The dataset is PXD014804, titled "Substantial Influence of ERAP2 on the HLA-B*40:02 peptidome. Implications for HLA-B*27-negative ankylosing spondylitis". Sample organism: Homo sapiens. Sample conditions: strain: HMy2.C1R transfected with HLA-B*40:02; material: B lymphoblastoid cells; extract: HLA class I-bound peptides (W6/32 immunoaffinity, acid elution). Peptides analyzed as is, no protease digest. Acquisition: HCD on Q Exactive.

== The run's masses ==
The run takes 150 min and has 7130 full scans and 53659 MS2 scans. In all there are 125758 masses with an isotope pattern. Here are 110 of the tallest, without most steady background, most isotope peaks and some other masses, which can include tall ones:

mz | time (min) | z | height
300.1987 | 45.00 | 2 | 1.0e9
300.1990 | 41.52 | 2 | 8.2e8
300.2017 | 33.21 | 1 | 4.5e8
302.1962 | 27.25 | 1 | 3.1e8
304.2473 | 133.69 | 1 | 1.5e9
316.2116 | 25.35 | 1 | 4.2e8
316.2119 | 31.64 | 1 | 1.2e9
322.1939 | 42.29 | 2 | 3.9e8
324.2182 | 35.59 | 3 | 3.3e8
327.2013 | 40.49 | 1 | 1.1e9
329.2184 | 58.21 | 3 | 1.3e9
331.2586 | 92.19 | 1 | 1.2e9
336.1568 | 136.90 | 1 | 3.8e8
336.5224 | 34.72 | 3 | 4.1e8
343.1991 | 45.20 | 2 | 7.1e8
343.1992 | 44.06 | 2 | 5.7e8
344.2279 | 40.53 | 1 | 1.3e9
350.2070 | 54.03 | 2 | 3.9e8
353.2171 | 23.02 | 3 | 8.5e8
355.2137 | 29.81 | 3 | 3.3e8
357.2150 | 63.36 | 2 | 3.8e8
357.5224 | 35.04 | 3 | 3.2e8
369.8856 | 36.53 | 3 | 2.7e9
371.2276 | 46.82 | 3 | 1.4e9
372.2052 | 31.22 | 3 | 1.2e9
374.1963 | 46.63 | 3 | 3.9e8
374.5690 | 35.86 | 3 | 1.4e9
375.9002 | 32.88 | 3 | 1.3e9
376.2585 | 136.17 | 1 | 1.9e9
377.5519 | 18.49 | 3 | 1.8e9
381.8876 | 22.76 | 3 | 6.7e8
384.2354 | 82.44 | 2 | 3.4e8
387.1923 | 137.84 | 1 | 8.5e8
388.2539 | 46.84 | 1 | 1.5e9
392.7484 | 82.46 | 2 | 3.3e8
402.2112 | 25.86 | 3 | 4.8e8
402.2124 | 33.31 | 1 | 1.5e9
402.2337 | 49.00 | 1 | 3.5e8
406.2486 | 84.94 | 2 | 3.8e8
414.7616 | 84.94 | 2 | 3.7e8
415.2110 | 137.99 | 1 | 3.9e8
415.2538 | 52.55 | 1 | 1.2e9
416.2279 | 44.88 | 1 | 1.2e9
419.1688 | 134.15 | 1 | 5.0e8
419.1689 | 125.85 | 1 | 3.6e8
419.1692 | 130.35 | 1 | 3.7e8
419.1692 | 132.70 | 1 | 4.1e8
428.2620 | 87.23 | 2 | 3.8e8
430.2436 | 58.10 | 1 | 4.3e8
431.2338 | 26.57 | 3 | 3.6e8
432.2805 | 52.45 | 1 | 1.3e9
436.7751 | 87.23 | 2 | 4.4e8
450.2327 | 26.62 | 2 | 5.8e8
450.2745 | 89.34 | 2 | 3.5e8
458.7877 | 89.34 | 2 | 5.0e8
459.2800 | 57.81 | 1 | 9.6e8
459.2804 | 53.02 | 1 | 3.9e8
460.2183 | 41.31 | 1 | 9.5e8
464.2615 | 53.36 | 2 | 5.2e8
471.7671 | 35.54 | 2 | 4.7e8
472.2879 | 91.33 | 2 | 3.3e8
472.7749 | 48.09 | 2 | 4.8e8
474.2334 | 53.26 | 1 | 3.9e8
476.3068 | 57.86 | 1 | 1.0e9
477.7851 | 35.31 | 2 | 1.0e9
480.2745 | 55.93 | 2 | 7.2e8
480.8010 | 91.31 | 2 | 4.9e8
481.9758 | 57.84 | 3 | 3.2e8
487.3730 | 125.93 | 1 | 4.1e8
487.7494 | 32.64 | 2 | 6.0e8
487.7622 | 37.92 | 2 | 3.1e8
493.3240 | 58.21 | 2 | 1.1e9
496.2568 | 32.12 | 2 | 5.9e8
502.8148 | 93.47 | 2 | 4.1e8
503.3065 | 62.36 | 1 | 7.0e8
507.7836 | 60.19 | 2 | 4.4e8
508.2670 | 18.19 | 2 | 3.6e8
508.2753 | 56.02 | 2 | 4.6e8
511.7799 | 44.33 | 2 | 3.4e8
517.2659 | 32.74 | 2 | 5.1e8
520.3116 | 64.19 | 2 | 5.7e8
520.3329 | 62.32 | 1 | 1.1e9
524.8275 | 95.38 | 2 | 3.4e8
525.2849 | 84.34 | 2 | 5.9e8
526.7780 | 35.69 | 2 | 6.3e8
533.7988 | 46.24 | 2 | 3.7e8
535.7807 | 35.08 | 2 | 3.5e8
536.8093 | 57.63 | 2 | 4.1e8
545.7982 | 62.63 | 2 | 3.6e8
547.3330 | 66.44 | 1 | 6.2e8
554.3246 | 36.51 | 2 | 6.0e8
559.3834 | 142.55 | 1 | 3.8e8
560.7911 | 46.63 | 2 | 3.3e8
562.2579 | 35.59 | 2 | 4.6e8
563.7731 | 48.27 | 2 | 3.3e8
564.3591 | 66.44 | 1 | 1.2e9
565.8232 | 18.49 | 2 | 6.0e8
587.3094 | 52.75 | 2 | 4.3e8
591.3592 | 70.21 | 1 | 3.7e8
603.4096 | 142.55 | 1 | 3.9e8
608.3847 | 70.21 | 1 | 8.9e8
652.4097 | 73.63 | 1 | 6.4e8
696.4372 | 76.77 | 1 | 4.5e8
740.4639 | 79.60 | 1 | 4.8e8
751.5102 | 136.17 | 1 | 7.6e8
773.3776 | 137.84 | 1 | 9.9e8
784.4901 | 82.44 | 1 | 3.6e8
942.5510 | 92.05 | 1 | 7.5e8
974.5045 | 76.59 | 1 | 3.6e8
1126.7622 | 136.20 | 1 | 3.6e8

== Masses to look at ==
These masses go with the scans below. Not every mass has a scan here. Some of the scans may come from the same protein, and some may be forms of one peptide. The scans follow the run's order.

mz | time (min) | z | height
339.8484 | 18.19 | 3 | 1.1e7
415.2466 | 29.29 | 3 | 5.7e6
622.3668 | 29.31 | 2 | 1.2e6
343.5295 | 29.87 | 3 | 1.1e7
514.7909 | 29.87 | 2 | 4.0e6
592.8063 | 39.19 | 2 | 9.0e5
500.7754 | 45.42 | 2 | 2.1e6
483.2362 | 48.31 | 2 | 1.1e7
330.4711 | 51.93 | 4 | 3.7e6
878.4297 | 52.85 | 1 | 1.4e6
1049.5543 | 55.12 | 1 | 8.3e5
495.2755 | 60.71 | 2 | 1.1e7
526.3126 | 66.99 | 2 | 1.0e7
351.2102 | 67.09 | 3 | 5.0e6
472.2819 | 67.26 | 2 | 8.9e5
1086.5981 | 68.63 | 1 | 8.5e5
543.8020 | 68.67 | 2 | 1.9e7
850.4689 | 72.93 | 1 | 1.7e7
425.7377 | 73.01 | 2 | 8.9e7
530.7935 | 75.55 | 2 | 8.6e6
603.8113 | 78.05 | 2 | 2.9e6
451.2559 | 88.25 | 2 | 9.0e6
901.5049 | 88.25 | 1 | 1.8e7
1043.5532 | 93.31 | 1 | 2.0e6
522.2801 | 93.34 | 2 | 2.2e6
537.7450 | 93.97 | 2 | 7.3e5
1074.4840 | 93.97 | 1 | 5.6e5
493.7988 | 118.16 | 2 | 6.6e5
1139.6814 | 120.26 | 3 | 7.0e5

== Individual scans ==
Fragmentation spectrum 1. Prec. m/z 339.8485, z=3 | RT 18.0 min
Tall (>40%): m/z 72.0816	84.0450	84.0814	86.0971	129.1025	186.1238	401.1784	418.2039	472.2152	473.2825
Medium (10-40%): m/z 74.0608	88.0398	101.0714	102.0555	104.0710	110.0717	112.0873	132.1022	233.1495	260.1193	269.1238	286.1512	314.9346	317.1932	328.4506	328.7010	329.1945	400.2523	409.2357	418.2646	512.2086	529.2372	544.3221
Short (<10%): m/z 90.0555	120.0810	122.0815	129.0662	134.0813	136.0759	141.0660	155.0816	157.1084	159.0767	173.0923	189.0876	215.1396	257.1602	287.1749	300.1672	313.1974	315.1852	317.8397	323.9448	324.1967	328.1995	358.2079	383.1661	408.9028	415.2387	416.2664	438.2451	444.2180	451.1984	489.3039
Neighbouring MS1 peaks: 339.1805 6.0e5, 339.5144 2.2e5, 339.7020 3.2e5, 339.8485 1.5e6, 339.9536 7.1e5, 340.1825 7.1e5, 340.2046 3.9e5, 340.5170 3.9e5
Peaks accounted for: 132.1022: y1 +L; 233.1495: y2 +T; 418.2646: y4 +GK; 489.3039: y5 +A; 286.1512: b2 +RE; 401.1784: b3 +D; 529.2372: b4 +Q; 215.1396: y2-H2O; 400.2523: y4-H2O; 269.1238: b2-NH3; 383.1661: b3-H2O; 512.2086: b4-NH3; 257.1602: AGK internal; 358.2079: AGKT internal; 74.0608: imm T; 84.0450: imm E-H2O; 84.0814: imm K-NH3; 86.0971: imm L/I; 88.0398: imm D; 101.0714: imm Q; 102.0555: imm E; 112.0873: imm R-NH3
Top candidate: REDQAGKTL
Estimated confidence: 0.99

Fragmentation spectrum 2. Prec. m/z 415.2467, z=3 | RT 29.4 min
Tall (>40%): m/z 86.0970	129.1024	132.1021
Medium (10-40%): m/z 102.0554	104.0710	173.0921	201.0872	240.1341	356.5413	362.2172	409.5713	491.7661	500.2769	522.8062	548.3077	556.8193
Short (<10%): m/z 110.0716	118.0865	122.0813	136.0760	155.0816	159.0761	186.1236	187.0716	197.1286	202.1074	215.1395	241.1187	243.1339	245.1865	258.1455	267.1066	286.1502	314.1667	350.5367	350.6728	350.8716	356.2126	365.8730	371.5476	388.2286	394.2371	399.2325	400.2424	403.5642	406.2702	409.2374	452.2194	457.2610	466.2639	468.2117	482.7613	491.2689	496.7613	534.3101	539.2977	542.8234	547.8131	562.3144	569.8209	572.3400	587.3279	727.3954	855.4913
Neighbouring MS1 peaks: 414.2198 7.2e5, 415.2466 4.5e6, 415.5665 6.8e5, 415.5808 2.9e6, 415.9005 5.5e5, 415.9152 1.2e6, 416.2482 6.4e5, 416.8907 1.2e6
Peaks accounted for: 132.1021: y1 +L; 245.1865: y2 +L; 258.1455: b2 +KE; 400.2424: b7^2+; 500.2769: b9^2+ +AE; 556.8193: b10^2+ +L; 240.1341: b2-H2O; 241.1187: b2-NH3; 466.2639: b4-NH3; 491.2689: b9-H2O^2+; 491.7661: b9-NH3^2+; 547.8131: b10-H2O^2+; 548.3077: b10-NH3^2+; 409.5713: precursor-NH3^3+; 173.0921: AE-CO internal; 201.0872: AE internal; 215.1395: EL-CO internal; 243.1339: EL internal; 86.0970: imm L/I; 102.0554: imm E
Top candidate: KEKPTSKAELL
Estimated confidence: 0.85

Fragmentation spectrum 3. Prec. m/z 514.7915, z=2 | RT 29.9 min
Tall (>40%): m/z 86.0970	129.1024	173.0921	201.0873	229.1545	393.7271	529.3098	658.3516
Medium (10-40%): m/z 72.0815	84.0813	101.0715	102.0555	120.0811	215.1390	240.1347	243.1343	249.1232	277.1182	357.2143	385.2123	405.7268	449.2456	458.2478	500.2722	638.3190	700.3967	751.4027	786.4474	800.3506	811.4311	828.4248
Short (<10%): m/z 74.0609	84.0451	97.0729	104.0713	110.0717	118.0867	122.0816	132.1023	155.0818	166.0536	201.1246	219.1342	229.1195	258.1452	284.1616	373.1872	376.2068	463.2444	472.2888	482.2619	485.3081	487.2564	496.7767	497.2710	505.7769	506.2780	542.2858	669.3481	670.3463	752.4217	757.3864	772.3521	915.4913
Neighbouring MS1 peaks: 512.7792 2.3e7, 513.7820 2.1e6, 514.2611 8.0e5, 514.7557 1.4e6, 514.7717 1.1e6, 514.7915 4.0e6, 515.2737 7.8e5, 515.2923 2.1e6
Peaks accounted for: 132.1023: y1 +L; 219.1342: y2 +S; 472.2888: y4 +PR; 529.3098: y5 +G; 658.3516: y6 +E; 786.4474: y7 +K; 393.7271: y7^2+; 915.4913: y8 +E; 458.2478: y8^2+; 243.1343: b2 +LE; 500.2722: b4 +KE; 405.7268: b7^2+ +GPR; 449.2456: b8^2+ +S; 201.1246: y2-H2O; 385.2123: y7-NH3^2+; 482.2619: b4-H2O; 215.1390: a2; 506.2780: precursor-NH3^2+; 84.0451: imm E-H2O; 84.0813: imm K-NH3; 86.0970: imm L/I; 102.0555: imm E
Top candidate: LEKEGPRSL
Estimated confidence: 0.99
Likely co-fragmented peptide: AEAERDQPL, charge 2, m/z 514.75; its peaks: 201.0873: b2; 229.1545: y2; 357.2143: y3; 757.3864: y6; 800.3506: b7; 828.4248: y7

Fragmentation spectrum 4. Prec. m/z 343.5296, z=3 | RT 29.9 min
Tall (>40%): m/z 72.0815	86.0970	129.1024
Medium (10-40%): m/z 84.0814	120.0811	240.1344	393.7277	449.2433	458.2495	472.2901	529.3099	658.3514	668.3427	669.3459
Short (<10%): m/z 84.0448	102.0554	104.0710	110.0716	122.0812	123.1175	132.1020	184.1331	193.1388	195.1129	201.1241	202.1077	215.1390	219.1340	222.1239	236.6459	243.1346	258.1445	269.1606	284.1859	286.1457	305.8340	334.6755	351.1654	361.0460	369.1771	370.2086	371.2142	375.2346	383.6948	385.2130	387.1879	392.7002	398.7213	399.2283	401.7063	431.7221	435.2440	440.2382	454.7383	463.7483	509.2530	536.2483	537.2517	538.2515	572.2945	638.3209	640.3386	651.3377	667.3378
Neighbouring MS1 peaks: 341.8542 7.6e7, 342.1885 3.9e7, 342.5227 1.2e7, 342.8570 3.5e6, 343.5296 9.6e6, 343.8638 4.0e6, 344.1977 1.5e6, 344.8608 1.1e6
Same neutral mass as scan 3, at another charge and at about the same time. Shared peaks include that scan's b8^2+, y1, y2, y4, y5, y6, y7^2+ and y8^2+.
Peaks accounted for: 132.1020: y1 +L; 219.1340: y2 +S; 375.2346: y3 +R; 472.2901: y4 +P; 236.6459: y4^2+; 529.3099: y5 +G; 658.3514: y6 +E; 393.7277: y7^2+ +K; 458.2495: y8^2+ +E; 305.8340: y8^3+; 243.1346: b2 +LE; 449.2433: b8^2+; 201.1241: y2-H2O; 640.3386: y6-H2O; 385.2130: y7-NH3^2+; 440.2382: b8-H2O^2+; 215.1390: a2; 240.1344: EK-H2O internal; 258.1445: EK internal; 369.1771: EKE-H2O internal; 387.1879: EKE internal; 84.0448: imm E-H2O; 84.0814: imm K-NH3; 86.0970: imm L/I; 102.0554: imm E
Top candidate: LEKEGPRSL
Estimated confidence: 0.99

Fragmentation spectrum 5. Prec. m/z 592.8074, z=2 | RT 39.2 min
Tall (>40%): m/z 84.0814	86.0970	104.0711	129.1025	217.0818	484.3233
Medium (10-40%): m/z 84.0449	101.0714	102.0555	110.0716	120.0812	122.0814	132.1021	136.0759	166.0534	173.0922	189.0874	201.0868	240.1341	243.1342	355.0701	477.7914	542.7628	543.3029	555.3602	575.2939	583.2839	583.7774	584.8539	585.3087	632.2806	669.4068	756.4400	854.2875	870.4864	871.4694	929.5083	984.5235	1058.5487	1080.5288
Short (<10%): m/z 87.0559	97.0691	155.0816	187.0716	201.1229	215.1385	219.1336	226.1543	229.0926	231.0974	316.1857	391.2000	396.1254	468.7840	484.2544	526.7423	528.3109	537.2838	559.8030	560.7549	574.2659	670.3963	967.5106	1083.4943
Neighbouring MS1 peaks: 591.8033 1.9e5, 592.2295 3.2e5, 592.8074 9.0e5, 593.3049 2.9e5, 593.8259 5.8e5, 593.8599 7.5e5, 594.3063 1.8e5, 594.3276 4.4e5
Peaks accounted for: 132.1021: y1 +L; 484.3233: y4 +PRV; 555.3602: y5 +A; 669.4068: y6 +N; 756.4400: y7 +S; 870.4864: y8 +N; 984.5235: y9 +N; 201.0868: b2 +AE; 967.5106: y9-NH3; 484.2544: y9-NH3^2+; 173.0922: a2; 84.0449: imm E-H2O; 86.0970: imm L/I; 87.0559: imm N; 102.0555: imm E
Top candidate: AENNSNAPRVL
Estimated confidence: 0.99

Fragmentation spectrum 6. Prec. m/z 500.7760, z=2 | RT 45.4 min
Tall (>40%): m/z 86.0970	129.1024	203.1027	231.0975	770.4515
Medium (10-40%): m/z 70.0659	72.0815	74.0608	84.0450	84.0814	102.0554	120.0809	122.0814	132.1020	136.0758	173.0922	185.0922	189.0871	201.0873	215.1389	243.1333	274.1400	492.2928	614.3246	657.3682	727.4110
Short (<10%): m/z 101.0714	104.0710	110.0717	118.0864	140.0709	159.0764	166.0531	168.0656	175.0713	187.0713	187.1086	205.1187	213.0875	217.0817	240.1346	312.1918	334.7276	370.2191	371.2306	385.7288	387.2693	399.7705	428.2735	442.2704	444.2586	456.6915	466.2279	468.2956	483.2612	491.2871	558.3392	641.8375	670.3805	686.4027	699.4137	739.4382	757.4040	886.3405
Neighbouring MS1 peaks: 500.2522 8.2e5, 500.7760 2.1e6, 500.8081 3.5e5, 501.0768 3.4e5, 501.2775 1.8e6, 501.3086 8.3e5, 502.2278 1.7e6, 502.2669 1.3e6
Peaks accounted for: 274.1400: y3 +PSA; 657.3682: y6 +NRL; 770.4515: y7 +I; 385.7288: y7^2+; 231.0975: b2 +TE; 614.3246: b5 +INR; 727.4110: b6 +L; 159.0764: y2-H2O; 213.0875: b2-H2O; 74.0608: a1; 203.1027: a2; 699.4137: a6; 185.0922: PS internal; 215.1389: EI-CO internal; 243.1333: EI internal; 70.0659: imm P; 84.0450: imm E-H2O; 86.0970: imm L/I; 102.0554: imm E
Top candidate: TEINRLPSA
Estimated confidence: 0.99

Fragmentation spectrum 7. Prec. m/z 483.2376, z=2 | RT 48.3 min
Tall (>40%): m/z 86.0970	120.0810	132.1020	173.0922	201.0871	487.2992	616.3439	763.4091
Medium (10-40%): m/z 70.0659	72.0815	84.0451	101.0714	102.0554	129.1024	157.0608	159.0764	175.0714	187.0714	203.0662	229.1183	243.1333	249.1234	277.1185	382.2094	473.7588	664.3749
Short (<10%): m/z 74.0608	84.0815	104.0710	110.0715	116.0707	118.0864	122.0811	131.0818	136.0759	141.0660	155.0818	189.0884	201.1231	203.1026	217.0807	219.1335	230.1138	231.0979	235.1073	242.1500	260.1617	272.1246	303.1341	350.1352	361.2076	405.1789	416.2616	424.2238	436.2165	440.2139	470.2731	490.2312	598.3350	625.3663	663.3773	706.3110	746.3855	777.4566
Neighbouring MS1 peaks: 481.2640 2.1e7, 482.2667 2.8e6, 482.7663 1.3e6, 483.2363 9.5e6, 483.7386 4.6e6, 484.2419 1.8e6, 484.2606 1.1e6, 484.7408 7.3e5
Peaks accounted for: 132.1020: y1 +L; 260.1617: y2 +Q; 416.2616: y3 +R; 487.2992: y4 +A; 616.3439: y5 +E; 763.4091: y6 +F; 382.2094: y6^2+; 203.0662: b2 +SD; 350.1352: b3 +F; 706.3110: b6 +EAR; 242.1500: y2-H2O; 243.1333: y2-NH3; 470.2731: y4-NH3; 598.3350: y5-H2O; 746.3855: y6-NH3; 175.0714: a2; 173.0922: EA-CO internal; 201.0871: EA internal; 249.1234: FE-CO internal; 277.1185: FE internal; 84.0451: imm E-H2O; 86.0970: imm L/I; 101.0714: imm Q; 102.0554: imm E; 120.0810: imm F
Top candidate: SDFEARQL
Estimated confidence: 0.99

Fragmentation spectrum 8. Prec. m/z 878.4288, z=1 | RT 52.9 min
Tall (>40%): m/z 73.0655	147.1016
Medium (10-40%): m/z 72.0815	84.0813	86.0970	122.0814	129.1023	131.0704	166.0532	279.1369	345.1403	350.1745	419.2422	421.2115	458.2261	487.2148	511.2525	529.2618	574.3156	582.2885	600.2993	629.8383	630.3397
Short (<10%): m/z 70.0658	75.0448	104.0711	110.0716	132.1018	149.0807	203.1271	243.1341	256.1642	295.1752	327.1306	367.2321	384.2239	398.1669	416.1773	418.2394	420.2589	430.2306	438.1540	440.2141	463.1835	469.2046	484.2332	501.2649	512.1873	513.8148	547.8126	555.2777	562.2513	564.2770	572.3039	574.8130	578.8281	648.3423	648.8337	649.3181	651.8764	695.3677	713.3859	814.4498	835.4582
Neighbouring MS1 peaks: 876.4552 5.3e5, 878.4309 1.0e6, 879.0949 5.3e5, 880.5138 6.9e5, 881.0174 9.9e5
Peaks accounted for: 166.0532: y1 +M(ox); 279.1369: y2 +I; 350.1745: y3 +A; 421.2115: y4 +A; 345.1403: b4; 458.2261: b5 +I; 529.2618: b6 +A; 600.2993: b7 +A; 713.3859: b8 +I; 327.1306: b4-H2O; 440.2141: b5-H2O; 511.2525: b6-H2O; 582.2885: b7-H2O; 695.3677: b8-H2O; 430.2306: a5; 501.2649: a6; 572.3039: a7; 256.1642: AIA internal; 86.0970: imm L/I
Top candidate: SEGAIAAIM(ox)
Estimated confidence: 0.99

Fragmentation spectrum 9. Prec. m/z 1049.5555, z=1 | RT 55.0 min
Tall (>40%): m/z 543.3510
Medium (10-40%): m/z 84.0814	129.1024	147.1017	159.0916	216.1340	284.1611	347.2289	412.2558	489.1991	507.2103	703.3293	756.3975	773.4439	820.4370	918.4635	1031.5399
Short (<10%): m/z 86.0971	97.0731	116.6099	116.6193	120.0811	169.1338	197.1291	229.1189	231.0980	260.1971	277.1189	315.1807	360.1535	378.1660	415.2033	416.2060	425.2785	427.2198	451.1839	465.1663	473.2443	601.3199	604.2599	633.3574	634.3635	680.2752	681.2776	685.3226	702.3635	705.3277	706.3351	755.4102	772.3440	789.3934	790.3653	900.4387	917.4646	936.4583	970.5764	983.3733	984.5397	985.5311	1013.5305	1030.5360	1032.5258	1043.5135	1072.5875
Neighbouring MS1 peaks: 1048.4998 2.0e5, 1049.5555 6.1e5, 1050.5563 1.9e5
Peaks accounted for: 260.1971: y2 +KL; 347.2289: y3 +S; 543.3510: y5 +PV; 773.4439: y7 +TE; 277.1189: b2 +FE; 378.1660: b3 +T; 507.2103: b4 +E; 604.2599: b5 +P; 703.3293: b6 +V; 790.3653: b7 +S; 918.4635: b8 +K; 489.1991: b4-H2O; 685.3226: b6-H2O; 772.3440: b7-H2O; 900.4387: b8-H2O; 1031.5399: precursor-H2O; 1032.5258: precursor-NH3; 169.1338: PV-CO internal; 197.1291: PV internal; 216.1340: SK internal; 231.0980: ET internal; 284.1611: PVS internal; 412.2558: PVSK internal; 427.2198: TEPV internal; 84.0814: imm K-NH3; 86.0971: imm L/I; 120.0811: imm F
Top candidate: FETEPVSKL
Estimated confidence: 0.99

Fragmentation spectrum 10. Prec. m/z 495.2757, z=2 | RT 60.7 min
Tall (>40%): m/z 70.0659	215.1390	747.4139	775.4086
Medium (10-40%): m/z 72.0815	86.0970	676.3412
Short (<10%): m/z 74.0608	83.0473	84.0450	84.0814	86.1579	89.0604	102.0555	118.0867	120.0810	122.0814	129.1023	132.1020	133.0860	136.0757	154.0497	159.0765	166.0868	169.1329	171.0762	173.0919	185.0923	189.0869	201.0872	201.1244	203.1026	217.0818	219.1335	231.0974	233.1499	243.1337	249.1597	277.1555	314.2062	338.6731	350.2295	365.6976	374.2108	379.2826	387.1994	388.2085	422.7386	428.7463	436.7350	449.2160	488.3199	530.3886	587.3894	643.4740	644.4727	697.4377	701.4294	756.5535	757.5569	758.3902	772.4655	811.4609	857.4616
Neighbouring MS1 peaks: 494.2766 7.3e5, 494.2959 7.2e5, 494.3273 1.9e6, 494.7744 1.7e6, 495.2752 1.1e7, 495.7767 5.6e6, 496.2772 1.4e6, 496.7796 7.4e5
Peaks accounted for: 118.0867: y1 +V; 215.1390: y2 +P; 314.2062: y3 +V; 697.4377: y6 +RIN; 449.2160: b3 +YER; 676.3412: b5 +IN; 338.6731: b5^2+; 775.4086: b6 +V; 388.2085: b6^2+; 436.7350: b7^2+ +P; 758.3902: b6-NH3; 747.4139: a6; 70.0659: imm P; 72.0815: imm V; 84.0450: imm E-H2O; 86.0970: imm L/I; 102.0555: imm E; 136.0757: imm Y
Top candidate: YERINVPV
Estimated confidence: 0.98

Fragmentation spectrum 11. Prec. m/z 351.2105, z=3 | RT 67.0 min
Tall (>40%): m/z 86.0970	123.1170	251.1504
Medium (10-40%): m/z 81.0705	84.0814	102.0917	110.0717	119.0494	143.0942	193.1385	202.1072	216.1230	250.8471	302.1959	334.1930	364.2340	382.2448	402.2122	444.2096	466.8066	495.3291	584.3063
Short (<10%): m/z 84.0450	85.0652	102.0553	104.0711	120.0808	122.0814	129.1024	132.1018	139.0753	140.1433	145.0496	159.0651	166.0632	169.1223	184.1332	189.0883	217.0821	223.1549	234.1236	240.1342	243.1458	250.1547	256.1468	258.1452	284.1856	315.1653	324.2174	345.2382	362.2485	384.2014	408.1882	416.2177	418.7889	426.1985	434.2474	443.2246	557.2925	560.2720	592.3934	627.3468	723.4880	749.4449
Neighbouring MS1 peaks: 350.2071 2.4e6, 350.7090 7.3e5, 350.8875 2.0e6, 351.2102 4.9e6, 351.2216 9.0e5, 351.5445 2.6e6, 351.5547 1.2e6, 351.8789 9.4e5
Peaks accounted for: 132.1018: y1 +I; 382.2448: y3 +HL; 495.3291: y4 +I; 258.1452: b2 +KE; 315.1653: b3 +G; 444.2096: b4 +E; 557.2925: b5 +I; 364.2340: y3-H2O; 240.1342: b2-H2O; 426.1985: b4-H2O; 84.0450: imm E-H2O; 84.0814: imm K-NH3; 86.0970: imm L/I; 102.0553: imm E; 110.0717: imm H
Top candidate: KEGEIIHLI
Estimated confidence: 0.98

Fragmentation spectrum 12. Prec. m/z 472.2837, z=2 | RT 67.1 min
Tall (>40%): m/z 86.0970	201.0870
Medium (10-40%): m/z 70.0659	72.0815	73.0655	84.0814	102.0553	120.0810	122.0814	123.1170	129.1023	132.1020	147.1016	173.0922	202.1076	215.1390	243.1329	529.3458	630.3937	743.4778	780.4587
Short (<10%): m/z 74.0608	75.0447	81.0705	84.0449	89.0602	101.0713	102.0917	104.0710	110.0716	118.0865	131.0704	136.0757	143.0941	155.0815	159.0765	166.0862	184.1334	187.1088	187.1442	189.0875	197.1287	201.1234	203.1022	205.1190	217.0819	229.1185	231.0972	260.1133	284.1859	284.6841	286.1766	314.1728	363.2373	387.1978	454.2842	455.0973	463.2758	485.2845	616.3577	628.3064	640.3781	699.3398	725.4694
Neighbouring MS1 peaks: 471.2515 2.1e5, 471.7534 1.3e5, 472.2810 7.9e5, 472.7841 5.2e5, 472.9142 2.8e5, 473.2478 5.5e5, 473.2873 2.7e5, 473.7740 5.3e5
Peaks accounted for: 529.3458: y5; 630.3937: y6 +T; 743.4778: y7 +L; 201.0870: b2 +AE; 314.1728: b3 +L; 725.4694: y7-H2O; 363.2373: y7-H2O^2+; 173.0922: a2; 286.1766: a3; 463.2758: precursor-H2O^2+; 159.0765: TG internal; 187.1442: LT-CO internal; 197.1287: LT-H2O internal; 215.1390: LT internal; 243.1329: EL internal; 74.0608: imm T; 84.0449: imm E-H2O; 86.0970: imm L/I; 102.0553: imm E
Top candidate: AELTGLRLA
Estimated confidence: 0.90

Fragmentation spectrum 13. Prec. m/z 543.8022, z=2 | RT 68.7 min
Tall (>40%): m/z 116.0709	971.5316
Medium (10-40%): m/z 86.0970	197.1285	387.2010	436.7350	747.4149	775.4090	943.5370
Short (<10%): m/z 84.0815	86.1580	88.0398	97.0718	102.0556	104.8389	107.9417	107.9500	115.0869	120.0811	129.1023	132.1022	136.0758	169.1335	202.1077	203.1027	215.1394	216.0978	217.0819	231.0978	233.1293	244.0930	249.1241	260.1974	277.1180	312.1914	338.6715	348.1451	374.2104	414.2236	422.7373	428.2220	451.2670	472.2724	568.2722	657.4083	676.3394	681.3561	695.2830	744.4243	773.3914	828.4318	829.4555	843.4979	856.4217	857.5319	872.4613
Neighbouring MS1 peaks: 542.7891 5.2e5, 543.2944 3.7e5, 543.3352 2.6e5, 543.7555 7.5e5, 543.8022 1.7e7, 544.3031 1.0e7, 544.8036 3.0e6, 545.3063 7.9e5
Compared with scan 10, this peptide measures about 97.05 Da heavier. The peaks in common include that scan's b5, b5^2+, b6 and b7^2+. Moved by the same mass: that scan's y1 to 215.1394 (y2 here), y2 to 312.1914 (y3 here).
Peaks accounted for: 116.0709: y1 +P; 215.1394: y2 +V; 312.1914: y3 +P; 676.3394: b5; 338.6715: b5^2+; 775.4090: b6 +V; 872.4613: b7 +P; 436.7350: b7^2+; 971.5316: b8 +V; 197.1285: y2-H2O; 428.2220: b7-NH3^2+; 747.4149: a6; 943.5370: a8; 86.0970: imm L/I; 102.0556: imm E; 136.0758: imm Y
Top candidate: YERINVPVP
Estimated confidence: 0.98

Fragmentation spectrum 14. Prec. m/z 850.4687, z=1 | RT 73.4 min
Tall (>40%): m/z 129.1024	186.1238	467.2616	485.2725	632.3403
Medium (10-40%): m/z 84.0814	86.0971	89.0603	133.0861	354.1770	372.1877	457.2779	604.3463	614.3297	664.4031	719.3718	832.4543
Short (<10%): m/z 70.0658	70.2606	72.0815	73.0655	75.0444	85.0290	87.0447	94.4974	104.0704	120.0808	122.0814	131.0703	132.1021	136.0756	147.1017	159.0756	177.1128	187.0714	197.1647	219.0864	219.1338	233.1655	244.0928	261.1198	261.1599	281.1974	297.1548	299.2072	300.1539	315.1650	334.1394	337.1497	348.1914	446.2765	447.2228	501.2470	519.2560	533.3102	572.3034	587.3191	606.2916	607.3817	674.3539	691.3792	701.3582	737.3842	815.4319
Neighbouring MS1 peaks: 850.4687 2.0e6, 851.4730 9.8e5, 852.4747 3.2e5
Peaks accounted for: 132.1021: y1 +L; 219.1338: y2 +S; 607.3817: y5 +KLF; 664.4031: y6 +G; 187.0714: b2 +GE; 244.0928: b3 +G; 372.1877: b4 +K; 485.2725: b5 +L; 632.3403: b6 +F; 719.3718: b7 +S; 348.1914: y3-H2O; 354.1770: b4-H2O; 467.2616: b5-H2O; 614.3297: b6-H2O; 701.3582: b7-H2O; 159.0756: a2; 457.2779: a5; 604.3463: a6; 691.3792: a7; 832.4543: precursor-H2O; 186.1238: GK internal; 233.1655: LF-CO internal; 261.1599: LF internal; 297.1548: EGK-H2O internal; 299.2072: GKL internal; 315.1650: EGK internal; 446.2765: GKLF internal; 84.0814: imm K-NH3; 86.0971: imm L/I; 120.0808: imm F
Top candidate: GEGKLFSL
Estimated confidence: 0.99

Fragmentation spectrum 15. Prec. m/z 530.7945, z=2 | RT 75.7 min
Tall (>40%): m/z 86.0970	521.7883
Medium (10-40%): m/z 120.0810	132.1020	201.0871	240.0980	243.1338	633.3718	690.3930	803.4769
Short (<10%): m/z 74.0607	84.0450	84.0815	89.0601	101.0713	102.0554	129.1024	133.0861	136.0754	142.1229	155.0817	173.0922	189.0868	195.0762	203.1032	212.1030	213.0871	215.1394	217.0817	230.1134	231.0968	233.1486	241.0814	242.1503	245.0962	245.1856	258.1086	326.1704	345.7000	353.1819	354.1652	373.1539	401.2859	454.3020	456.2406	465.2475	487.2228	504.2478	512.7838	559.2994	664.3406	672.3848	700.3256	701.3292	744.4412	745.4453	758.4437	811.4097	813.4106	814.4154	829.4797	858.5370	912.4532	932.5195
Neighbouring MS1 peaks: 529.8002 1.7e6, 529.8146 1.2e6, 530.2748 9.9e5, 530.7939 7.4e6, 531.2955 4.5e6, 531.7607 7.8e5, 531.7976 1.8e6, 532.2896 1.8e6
Peaks accounted for: 132.1020: y1 +L; 233.1486: y2 +T; 633.3718: y5 +PRF; 690.3930: y6 +G; 345.7000: y6^2+; 803.4769: y7 +L; 932.5195: y8 +E; 258.1086: b2 +QE; 465.2475: b8^2+; 215.1394: y2-H2O; 672.3848: y6-H2O; 240.0980: b2-H2O; 241.0814: b2-NH3; 353.1819: b3-H2O; 354.1652: b3-NH3; 664.3406: b6-NH3; 811.4097: b7-NH3; 912.4532: b8-NH3; 456.2406: b8-H2O^2+; 101.0713: a1; 230.1134: a2; 521.7883: precursor-H2O^2+; 155.0817: GP internal; 243.1338: EL internal; 74.0607: imm T; 84.0450: imm E-H2O; 86.0970: imm L/I; 102.0554: imm E; 120.0810: imm F
Top candidate: QELGPRFTL
Estimated confidence: 0.99

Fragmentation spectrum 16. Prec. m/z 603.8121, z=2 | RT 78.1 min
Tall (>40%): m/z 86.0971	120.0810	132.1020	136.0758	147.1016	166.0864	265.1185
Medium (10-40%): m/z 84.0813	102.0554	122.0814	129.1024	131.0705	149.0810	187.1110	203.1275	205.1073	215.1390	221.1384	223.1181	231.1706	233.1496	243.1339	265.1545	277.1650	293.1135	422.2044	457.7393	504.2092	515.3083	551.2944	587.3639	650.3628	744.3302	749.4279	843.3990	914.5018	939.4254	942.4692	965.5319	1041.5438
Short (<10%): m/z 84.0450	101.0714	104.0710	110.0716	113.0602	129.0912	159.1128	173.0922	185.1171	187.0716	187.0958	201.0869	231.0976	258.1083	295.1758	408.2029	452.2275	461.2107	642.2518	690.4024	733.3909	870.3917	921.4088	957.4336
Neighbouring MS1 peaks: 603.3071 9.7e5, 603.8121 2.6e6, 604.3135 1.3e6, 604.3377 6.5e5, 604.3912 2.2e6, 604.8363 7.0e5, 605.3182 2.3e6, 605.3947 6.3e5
Peaks accounted for: 166.0864: y1 +F; 265.1545: y2 +V; 914.5018: y8; 293.1135: b2 +YE; 744.3302: b6; 843.3990: b7 +V; 422.2044: b7^2+; 942.4692: b8 +V; 1041.5438: b9 +V; 265.1185: a2; 452.2275: SINH internal; 84.0450: imm E-H2O; 86.0971: imm L/I; 102.0554: imm E; 110.0716: imm H; 120.0810: imm F; 136.0758: imm Y
Top candidate: YESINHVVVF
Estimated confidence: 0.98

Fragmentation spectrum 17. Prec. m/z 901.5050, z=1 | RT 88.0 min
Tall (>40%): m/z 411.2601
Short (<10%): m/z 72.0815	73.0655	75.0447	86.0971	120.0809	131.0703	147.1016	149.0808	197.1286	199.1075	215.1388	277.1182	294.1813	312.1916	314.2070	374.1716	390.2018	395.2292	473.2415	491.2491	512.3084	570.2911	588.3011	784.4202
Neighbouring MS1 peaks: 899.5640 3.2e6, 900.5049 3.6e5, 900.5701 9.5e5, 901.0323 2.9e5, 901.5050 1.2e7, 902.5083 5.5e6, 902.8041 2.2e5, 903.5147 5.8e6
Peaks accounted for: 314.2070: y3 +PVV; 411.2601: y4 +P; 512.3084: y5 +T; 277.1182: b2 +FE; 390.2018: b3 +I; 491.2491: b4 +T; 588.3011: b5 +P; 784.4202: b7 +PV; 473.2415: b4-H2O; 570.2911: b5-H2O; 197.1286: PV internal; 199.1075: TP internal; 215.1388: IT internal; 294.1813: PPV internal; 312.1916: ITP internal; 395.2292: TPPV internal; 72.0815: imm V; 86.0971: imm L/I; 120.0809: imm F
Top candidate: FEITPPVV
Estimated confidence: 0.99

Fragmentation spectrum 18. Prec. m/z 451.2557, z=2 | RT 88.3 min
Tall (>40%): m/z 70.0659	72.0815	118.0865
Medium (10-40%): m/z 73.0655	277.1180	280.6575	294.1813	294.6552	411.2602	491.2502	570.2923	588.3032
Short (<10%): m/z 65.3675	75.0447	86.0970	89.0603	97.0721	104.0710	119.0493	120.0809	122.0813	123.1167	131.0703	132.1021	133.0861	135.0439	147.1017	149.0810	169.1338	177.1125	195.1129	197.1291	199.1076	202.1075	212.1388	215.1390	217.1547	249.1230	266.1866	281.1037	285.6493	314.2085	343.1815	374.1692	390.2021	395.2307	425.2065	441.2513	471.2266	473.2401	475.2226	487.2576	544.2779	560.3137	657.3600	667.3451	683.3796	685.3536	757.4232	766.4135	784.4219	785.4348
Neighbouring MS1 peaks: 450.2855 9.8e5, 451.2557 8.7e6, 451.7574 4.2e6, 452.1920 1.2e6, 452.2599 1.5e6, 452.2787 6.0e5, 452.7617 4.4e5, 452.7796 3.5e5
The same neutral mass as scan 17, at another charge and at about the same time. Recurring here: scan 17's b2, b3, b4, b5, b7, y3 and y4.
Peaks accounted for: 118.0865: y1 +V; 217.1547: y2 +V; 314.2085: y3 +P; 411.2602: y4 +P; 277.1180: b2 +FE; 390.2021: b3 +I; 491.2502: b4 +T; 588.3032: b5 +P; 685.3536: b6 +P; 784.4219: b7 +V; 473.2401: b4-H2O; 570.2923: b5-H2O; 667.3451: b6-H2O; 766.4135: b7-H2O; 249.1230: a2; 657.3600: a6; 169.1338: PV-CO internal; 195.1129: PP internal; 197.1291: PV internal; 199.1076: TP internal; 215.1390: IT internal; 294.1813: PPV internal; 395.2307: TPPV internal; 70.0659: imm P; 72.0815: imm V; 86.0970: imm L/I; 120.0809: imm F
Top candidate: FEITPPVV
Estimated confidence: 0.99

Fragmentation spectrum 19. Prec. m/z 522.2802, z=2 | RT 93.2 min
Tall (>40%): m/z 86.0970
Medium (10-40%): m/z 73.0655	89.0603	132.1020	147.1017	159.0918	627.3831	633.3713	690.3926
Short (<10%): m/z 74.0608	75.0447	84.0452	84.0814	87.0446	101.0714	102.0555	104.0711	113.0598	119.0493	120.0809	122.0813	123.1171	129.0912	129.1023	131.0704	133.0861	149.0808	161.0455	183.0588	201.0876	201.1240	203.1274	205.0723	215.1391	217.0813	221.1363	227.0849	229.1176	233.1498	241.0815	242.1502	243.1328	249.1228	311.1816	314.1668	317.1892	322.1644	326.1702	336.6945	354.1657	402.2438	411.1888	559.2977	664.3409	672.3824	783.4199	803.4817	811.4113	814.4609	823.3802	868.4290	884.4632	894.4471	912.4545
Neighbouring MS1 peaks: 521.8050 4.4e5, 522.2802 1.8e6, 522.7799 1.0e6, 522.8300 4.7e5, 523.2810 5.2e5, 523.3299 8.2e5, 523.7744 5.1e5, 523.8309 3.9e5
Compared with scan 15, the neutral mass is about 17.03 Da lighter. Recurring here: scan 15's y1, y2, y5, y6 and y7. Moved by the same mass: that scan's b2 to 241.0815.
Peaks accounted for: 132.1020: y1 +L; 233.1498: y2 +T; 633.3713: y5 +PRF; 317.1892: y5^2+; 690.3926: y6 +G; 803.4817: y7 +L; 402.2438: y7^2+; 241.0815: b2 +(pyro)-QE; 354.1657: b3 +L; 411.1888: b4 +G; 664.3409: b6 +PR; 811.4113: b7 +F; 912.4545: b8 +T; 215.1391: y2-H2O; 672.3824: y6-H2O; 336.6945: y6-H2O^2+; 894.4471: b8-H2O; 84.0452: a1; 326.1702: a3; 783.4199: a7; 884.4632: a8; 243.1328: EL internal; 249.1228: FT internal; 311.1816: GPR internal; 74.0608: imm T; 86.0970: imm L/I; 101.0714: imm Q; 102.0555: imm E; 120.0809: imm F
Top candidate: (pyro)-QELGPRFTL
Estimated confidence: 0.99

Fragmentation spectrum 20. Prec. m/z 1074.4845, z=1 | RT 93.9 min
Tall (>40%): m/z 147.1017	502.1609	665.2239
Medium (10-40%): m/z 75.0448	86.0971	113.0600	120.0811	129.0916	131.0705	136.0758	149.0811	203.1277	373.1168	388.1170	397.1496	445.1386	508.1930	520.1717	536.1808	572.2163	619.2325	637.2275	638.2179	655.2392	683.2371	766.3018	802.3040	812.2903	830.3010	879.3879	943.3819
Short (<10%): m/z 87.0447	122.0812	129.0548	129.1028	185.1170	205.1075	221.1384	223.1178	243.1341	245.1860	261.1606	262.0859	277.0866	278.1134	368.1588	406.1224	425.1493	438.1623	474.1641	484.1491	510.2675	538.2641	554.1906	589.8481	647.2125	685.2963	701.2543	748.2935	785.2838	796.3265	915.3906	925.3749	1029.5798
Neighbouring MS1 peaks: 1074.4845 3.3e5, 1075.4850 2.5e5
Peaks accounted for: 245.1860: y2 +II; 406.1224: b3 +EEM(ox); 520.1717: b5 +GG; 683.2371: b6 +Y; 830.3010: b7 +F; 943.3819: b8 +I; 445.1386: b4-H2O; 502.1609: b5-H2O; 619.2325: b6-CH4SO; 665.2239: b6-H2O; 766.3018: b7-CH4SO; 812.2903: b7-H2O; 879.3879: b8-CH4SO; 925.3749: b8-H2O; 655.2392: a6; 802.3040: a7; 915.3906: a8; 262.0859: M(ox)GG internal; 278.1134: GGY internal; 368.1588: GYF internal; 425.1493: M(ox)GGY internal; 86.0971: imm L/I; 120.0811: imm F; 136.0758: imm Y
Top candidate: EEM(ox)GGYFII
Estimated confidence: 0.99

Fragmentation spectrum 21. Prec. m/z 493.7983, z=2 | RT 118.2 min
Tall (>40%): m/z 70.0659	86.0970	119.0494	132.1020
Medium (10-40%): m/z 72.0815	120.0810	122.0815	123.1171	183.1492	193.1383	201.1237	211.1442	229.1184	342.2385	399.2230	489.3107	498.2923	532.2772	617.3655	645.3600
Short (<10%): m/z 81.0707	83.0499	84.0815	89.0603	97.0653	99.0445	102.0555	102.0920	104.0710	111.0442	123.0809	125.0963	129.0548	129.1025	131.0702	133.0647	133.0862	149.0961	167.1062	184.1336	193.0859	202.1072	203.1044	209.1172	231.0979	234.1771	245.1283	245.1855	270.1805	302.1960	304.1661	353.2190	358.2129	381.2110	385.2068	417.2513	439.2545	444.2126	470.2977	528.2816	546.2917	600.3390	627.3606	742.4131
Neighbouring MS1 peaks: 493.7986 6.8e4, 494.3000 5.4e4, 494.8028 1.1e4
Peaks accounted for: 132.1020: y1 +I; 245.1855: y2 +L; 342.2385: y3 +P; 270.1805: b3 +VVA; 399.2230: b4 +E; 546.2917: b5 +F; 645.3600: b6 +V; 742.4131: b7 +P; 381.2110: b4-H2O; 528.2816: b5-H2O; 617.3655: a6; 183.1492: PL-CO internal; 211.1442: PL internal; 70.0659: imm P; 72.0815: imm V; 86.0970: imm L/I; 102.0555: imm E; 120.0810: imm F
Top candidate: VVAEFVPLI
Estimated confidence: 0.55
Other candidates: VEIGVFPLI (prob. 0.35)
The evidence is split between these peptides.

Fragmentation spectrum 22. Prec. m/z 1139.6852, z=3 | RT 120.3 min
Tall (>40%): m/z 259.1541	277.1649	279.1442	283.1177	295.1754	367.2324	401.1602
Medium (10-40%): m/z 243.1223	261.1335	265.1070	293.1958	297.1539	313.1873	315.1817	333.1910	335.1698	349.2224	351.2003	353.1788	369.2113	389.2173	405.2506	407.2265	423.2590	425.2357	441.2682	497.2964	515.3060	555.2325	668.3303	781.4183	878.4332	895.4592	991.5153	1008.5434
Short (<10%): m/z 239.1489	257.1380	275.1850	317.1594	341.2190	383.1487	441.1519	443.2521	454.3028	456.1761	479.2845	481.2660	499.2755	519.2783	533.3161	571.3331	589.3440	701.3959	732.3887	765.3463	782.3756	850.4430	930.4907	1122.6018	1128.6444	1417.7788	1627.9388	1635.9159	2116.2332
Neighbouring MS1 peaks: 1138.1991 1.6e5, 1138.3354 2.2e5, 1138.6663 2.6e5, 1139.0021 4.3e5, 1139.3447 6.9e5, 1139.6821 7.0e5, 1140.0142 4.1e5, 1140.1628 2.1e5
Peaks accounted for: no assignments
Top candidate: unidentified

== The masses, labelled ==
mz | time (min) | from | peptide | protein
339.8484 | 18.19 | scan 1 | REDQAGKTL | NLRC5
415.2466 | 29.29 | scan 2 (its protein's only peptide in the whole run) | KEKPTSKAELL | EFCAB7 (rests on one peptide)
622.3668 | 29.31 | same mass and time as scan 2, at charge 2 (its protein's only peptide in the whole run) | KEKPTSKAELL | EFCAB7 (rests on one peptide)
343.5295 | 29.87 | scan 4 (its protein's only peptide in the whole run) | LEKEGPRSL | SLC25A36 (rests on one peptide)
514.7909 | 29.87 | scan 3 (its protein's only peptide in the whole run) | LEKEGPRSL | SLC25A36 (rests on one peptide)
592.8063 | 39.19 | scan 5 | AENNSNAPRVL | ESCO2
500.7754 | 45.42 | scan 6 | TEINRLPSA | ESCO2
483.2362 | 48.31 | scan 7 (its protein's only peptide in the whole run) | SDFEARQL | RNF44 (rests on one peptide)
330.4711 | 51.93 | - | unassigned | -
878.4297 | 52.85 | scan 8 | SEGAIAAIM(ox) | RPA1
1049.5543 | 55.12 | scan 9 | FETEPVSKL | CD2AP
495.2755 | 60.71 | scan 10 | YERINVPV | ITM2C
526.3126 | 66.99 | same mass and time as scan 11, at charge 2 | KEGEIIHLI | CD2AP
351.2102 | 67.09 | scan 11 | KEGEIIHLI | CD2AP
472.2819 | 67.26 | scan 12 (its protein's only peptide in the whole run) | AELTGLRLA | PGAM5 (rests on one peptide)
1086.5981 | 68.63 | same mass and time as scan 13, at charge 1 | YERINVPVP | ITM2C
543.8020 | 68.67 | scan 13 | YERINVPVP | ITM2C
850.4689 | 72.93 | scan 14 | GEGKLFSL | RPA1
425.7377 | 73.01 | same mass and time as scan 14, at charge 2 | GEGKLFSL | RPA1
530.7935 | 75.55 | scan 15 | QELGPRFTL | RPF1
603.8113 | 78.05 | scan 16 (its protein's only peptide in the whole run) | YESINHVVVF | HIKESHI (rests on one peptide)
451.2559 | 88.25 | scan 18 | FEITPPVV | NPM1
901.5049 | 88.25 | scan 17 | FEITPPVV | NPM1
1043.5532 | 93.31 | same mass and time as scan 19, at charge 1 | (pyro)-QELGPRFTL | RPF1
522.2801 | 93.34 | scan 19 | (pyro)-QELGPRFTL | RPF1
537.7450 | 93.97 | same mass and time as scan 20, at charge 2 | EEM(ox)GGYFII | POLR1B
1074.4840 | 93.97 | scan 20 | EEM(ox)GGYFII | POLR1B
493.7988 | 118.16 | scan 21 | VVAEFVPLI (uncertain) | -
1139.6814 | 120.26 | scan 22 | unassigned | -

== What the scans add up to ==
- Scans 5 and 6: 2 peptides of N-acetyltransferase ESCO2 (ESCO2, Q56NI9). These scans cover residues 63-71 and 185-195 of its 601 residues.
- Scans 8 and 14: 2 peptides of Replication protein A 70 kDa DNA-binding subunit (RPA1, P27694). These scans cover residues 6-14 and 217-224 of its 616 residues.
- Scans 9 and 11: 2 peptides of CD2-associated protein (CD2AP, Q9Y5K6). These scans cover residues 291-299 and 437-445 of its 639 residues.
- Scans 10 and 13: 2 peptides of Integral membrane protein 2C (ITM2C, Q9NQX7). These scans cover residues 126-134 of its 267 residues.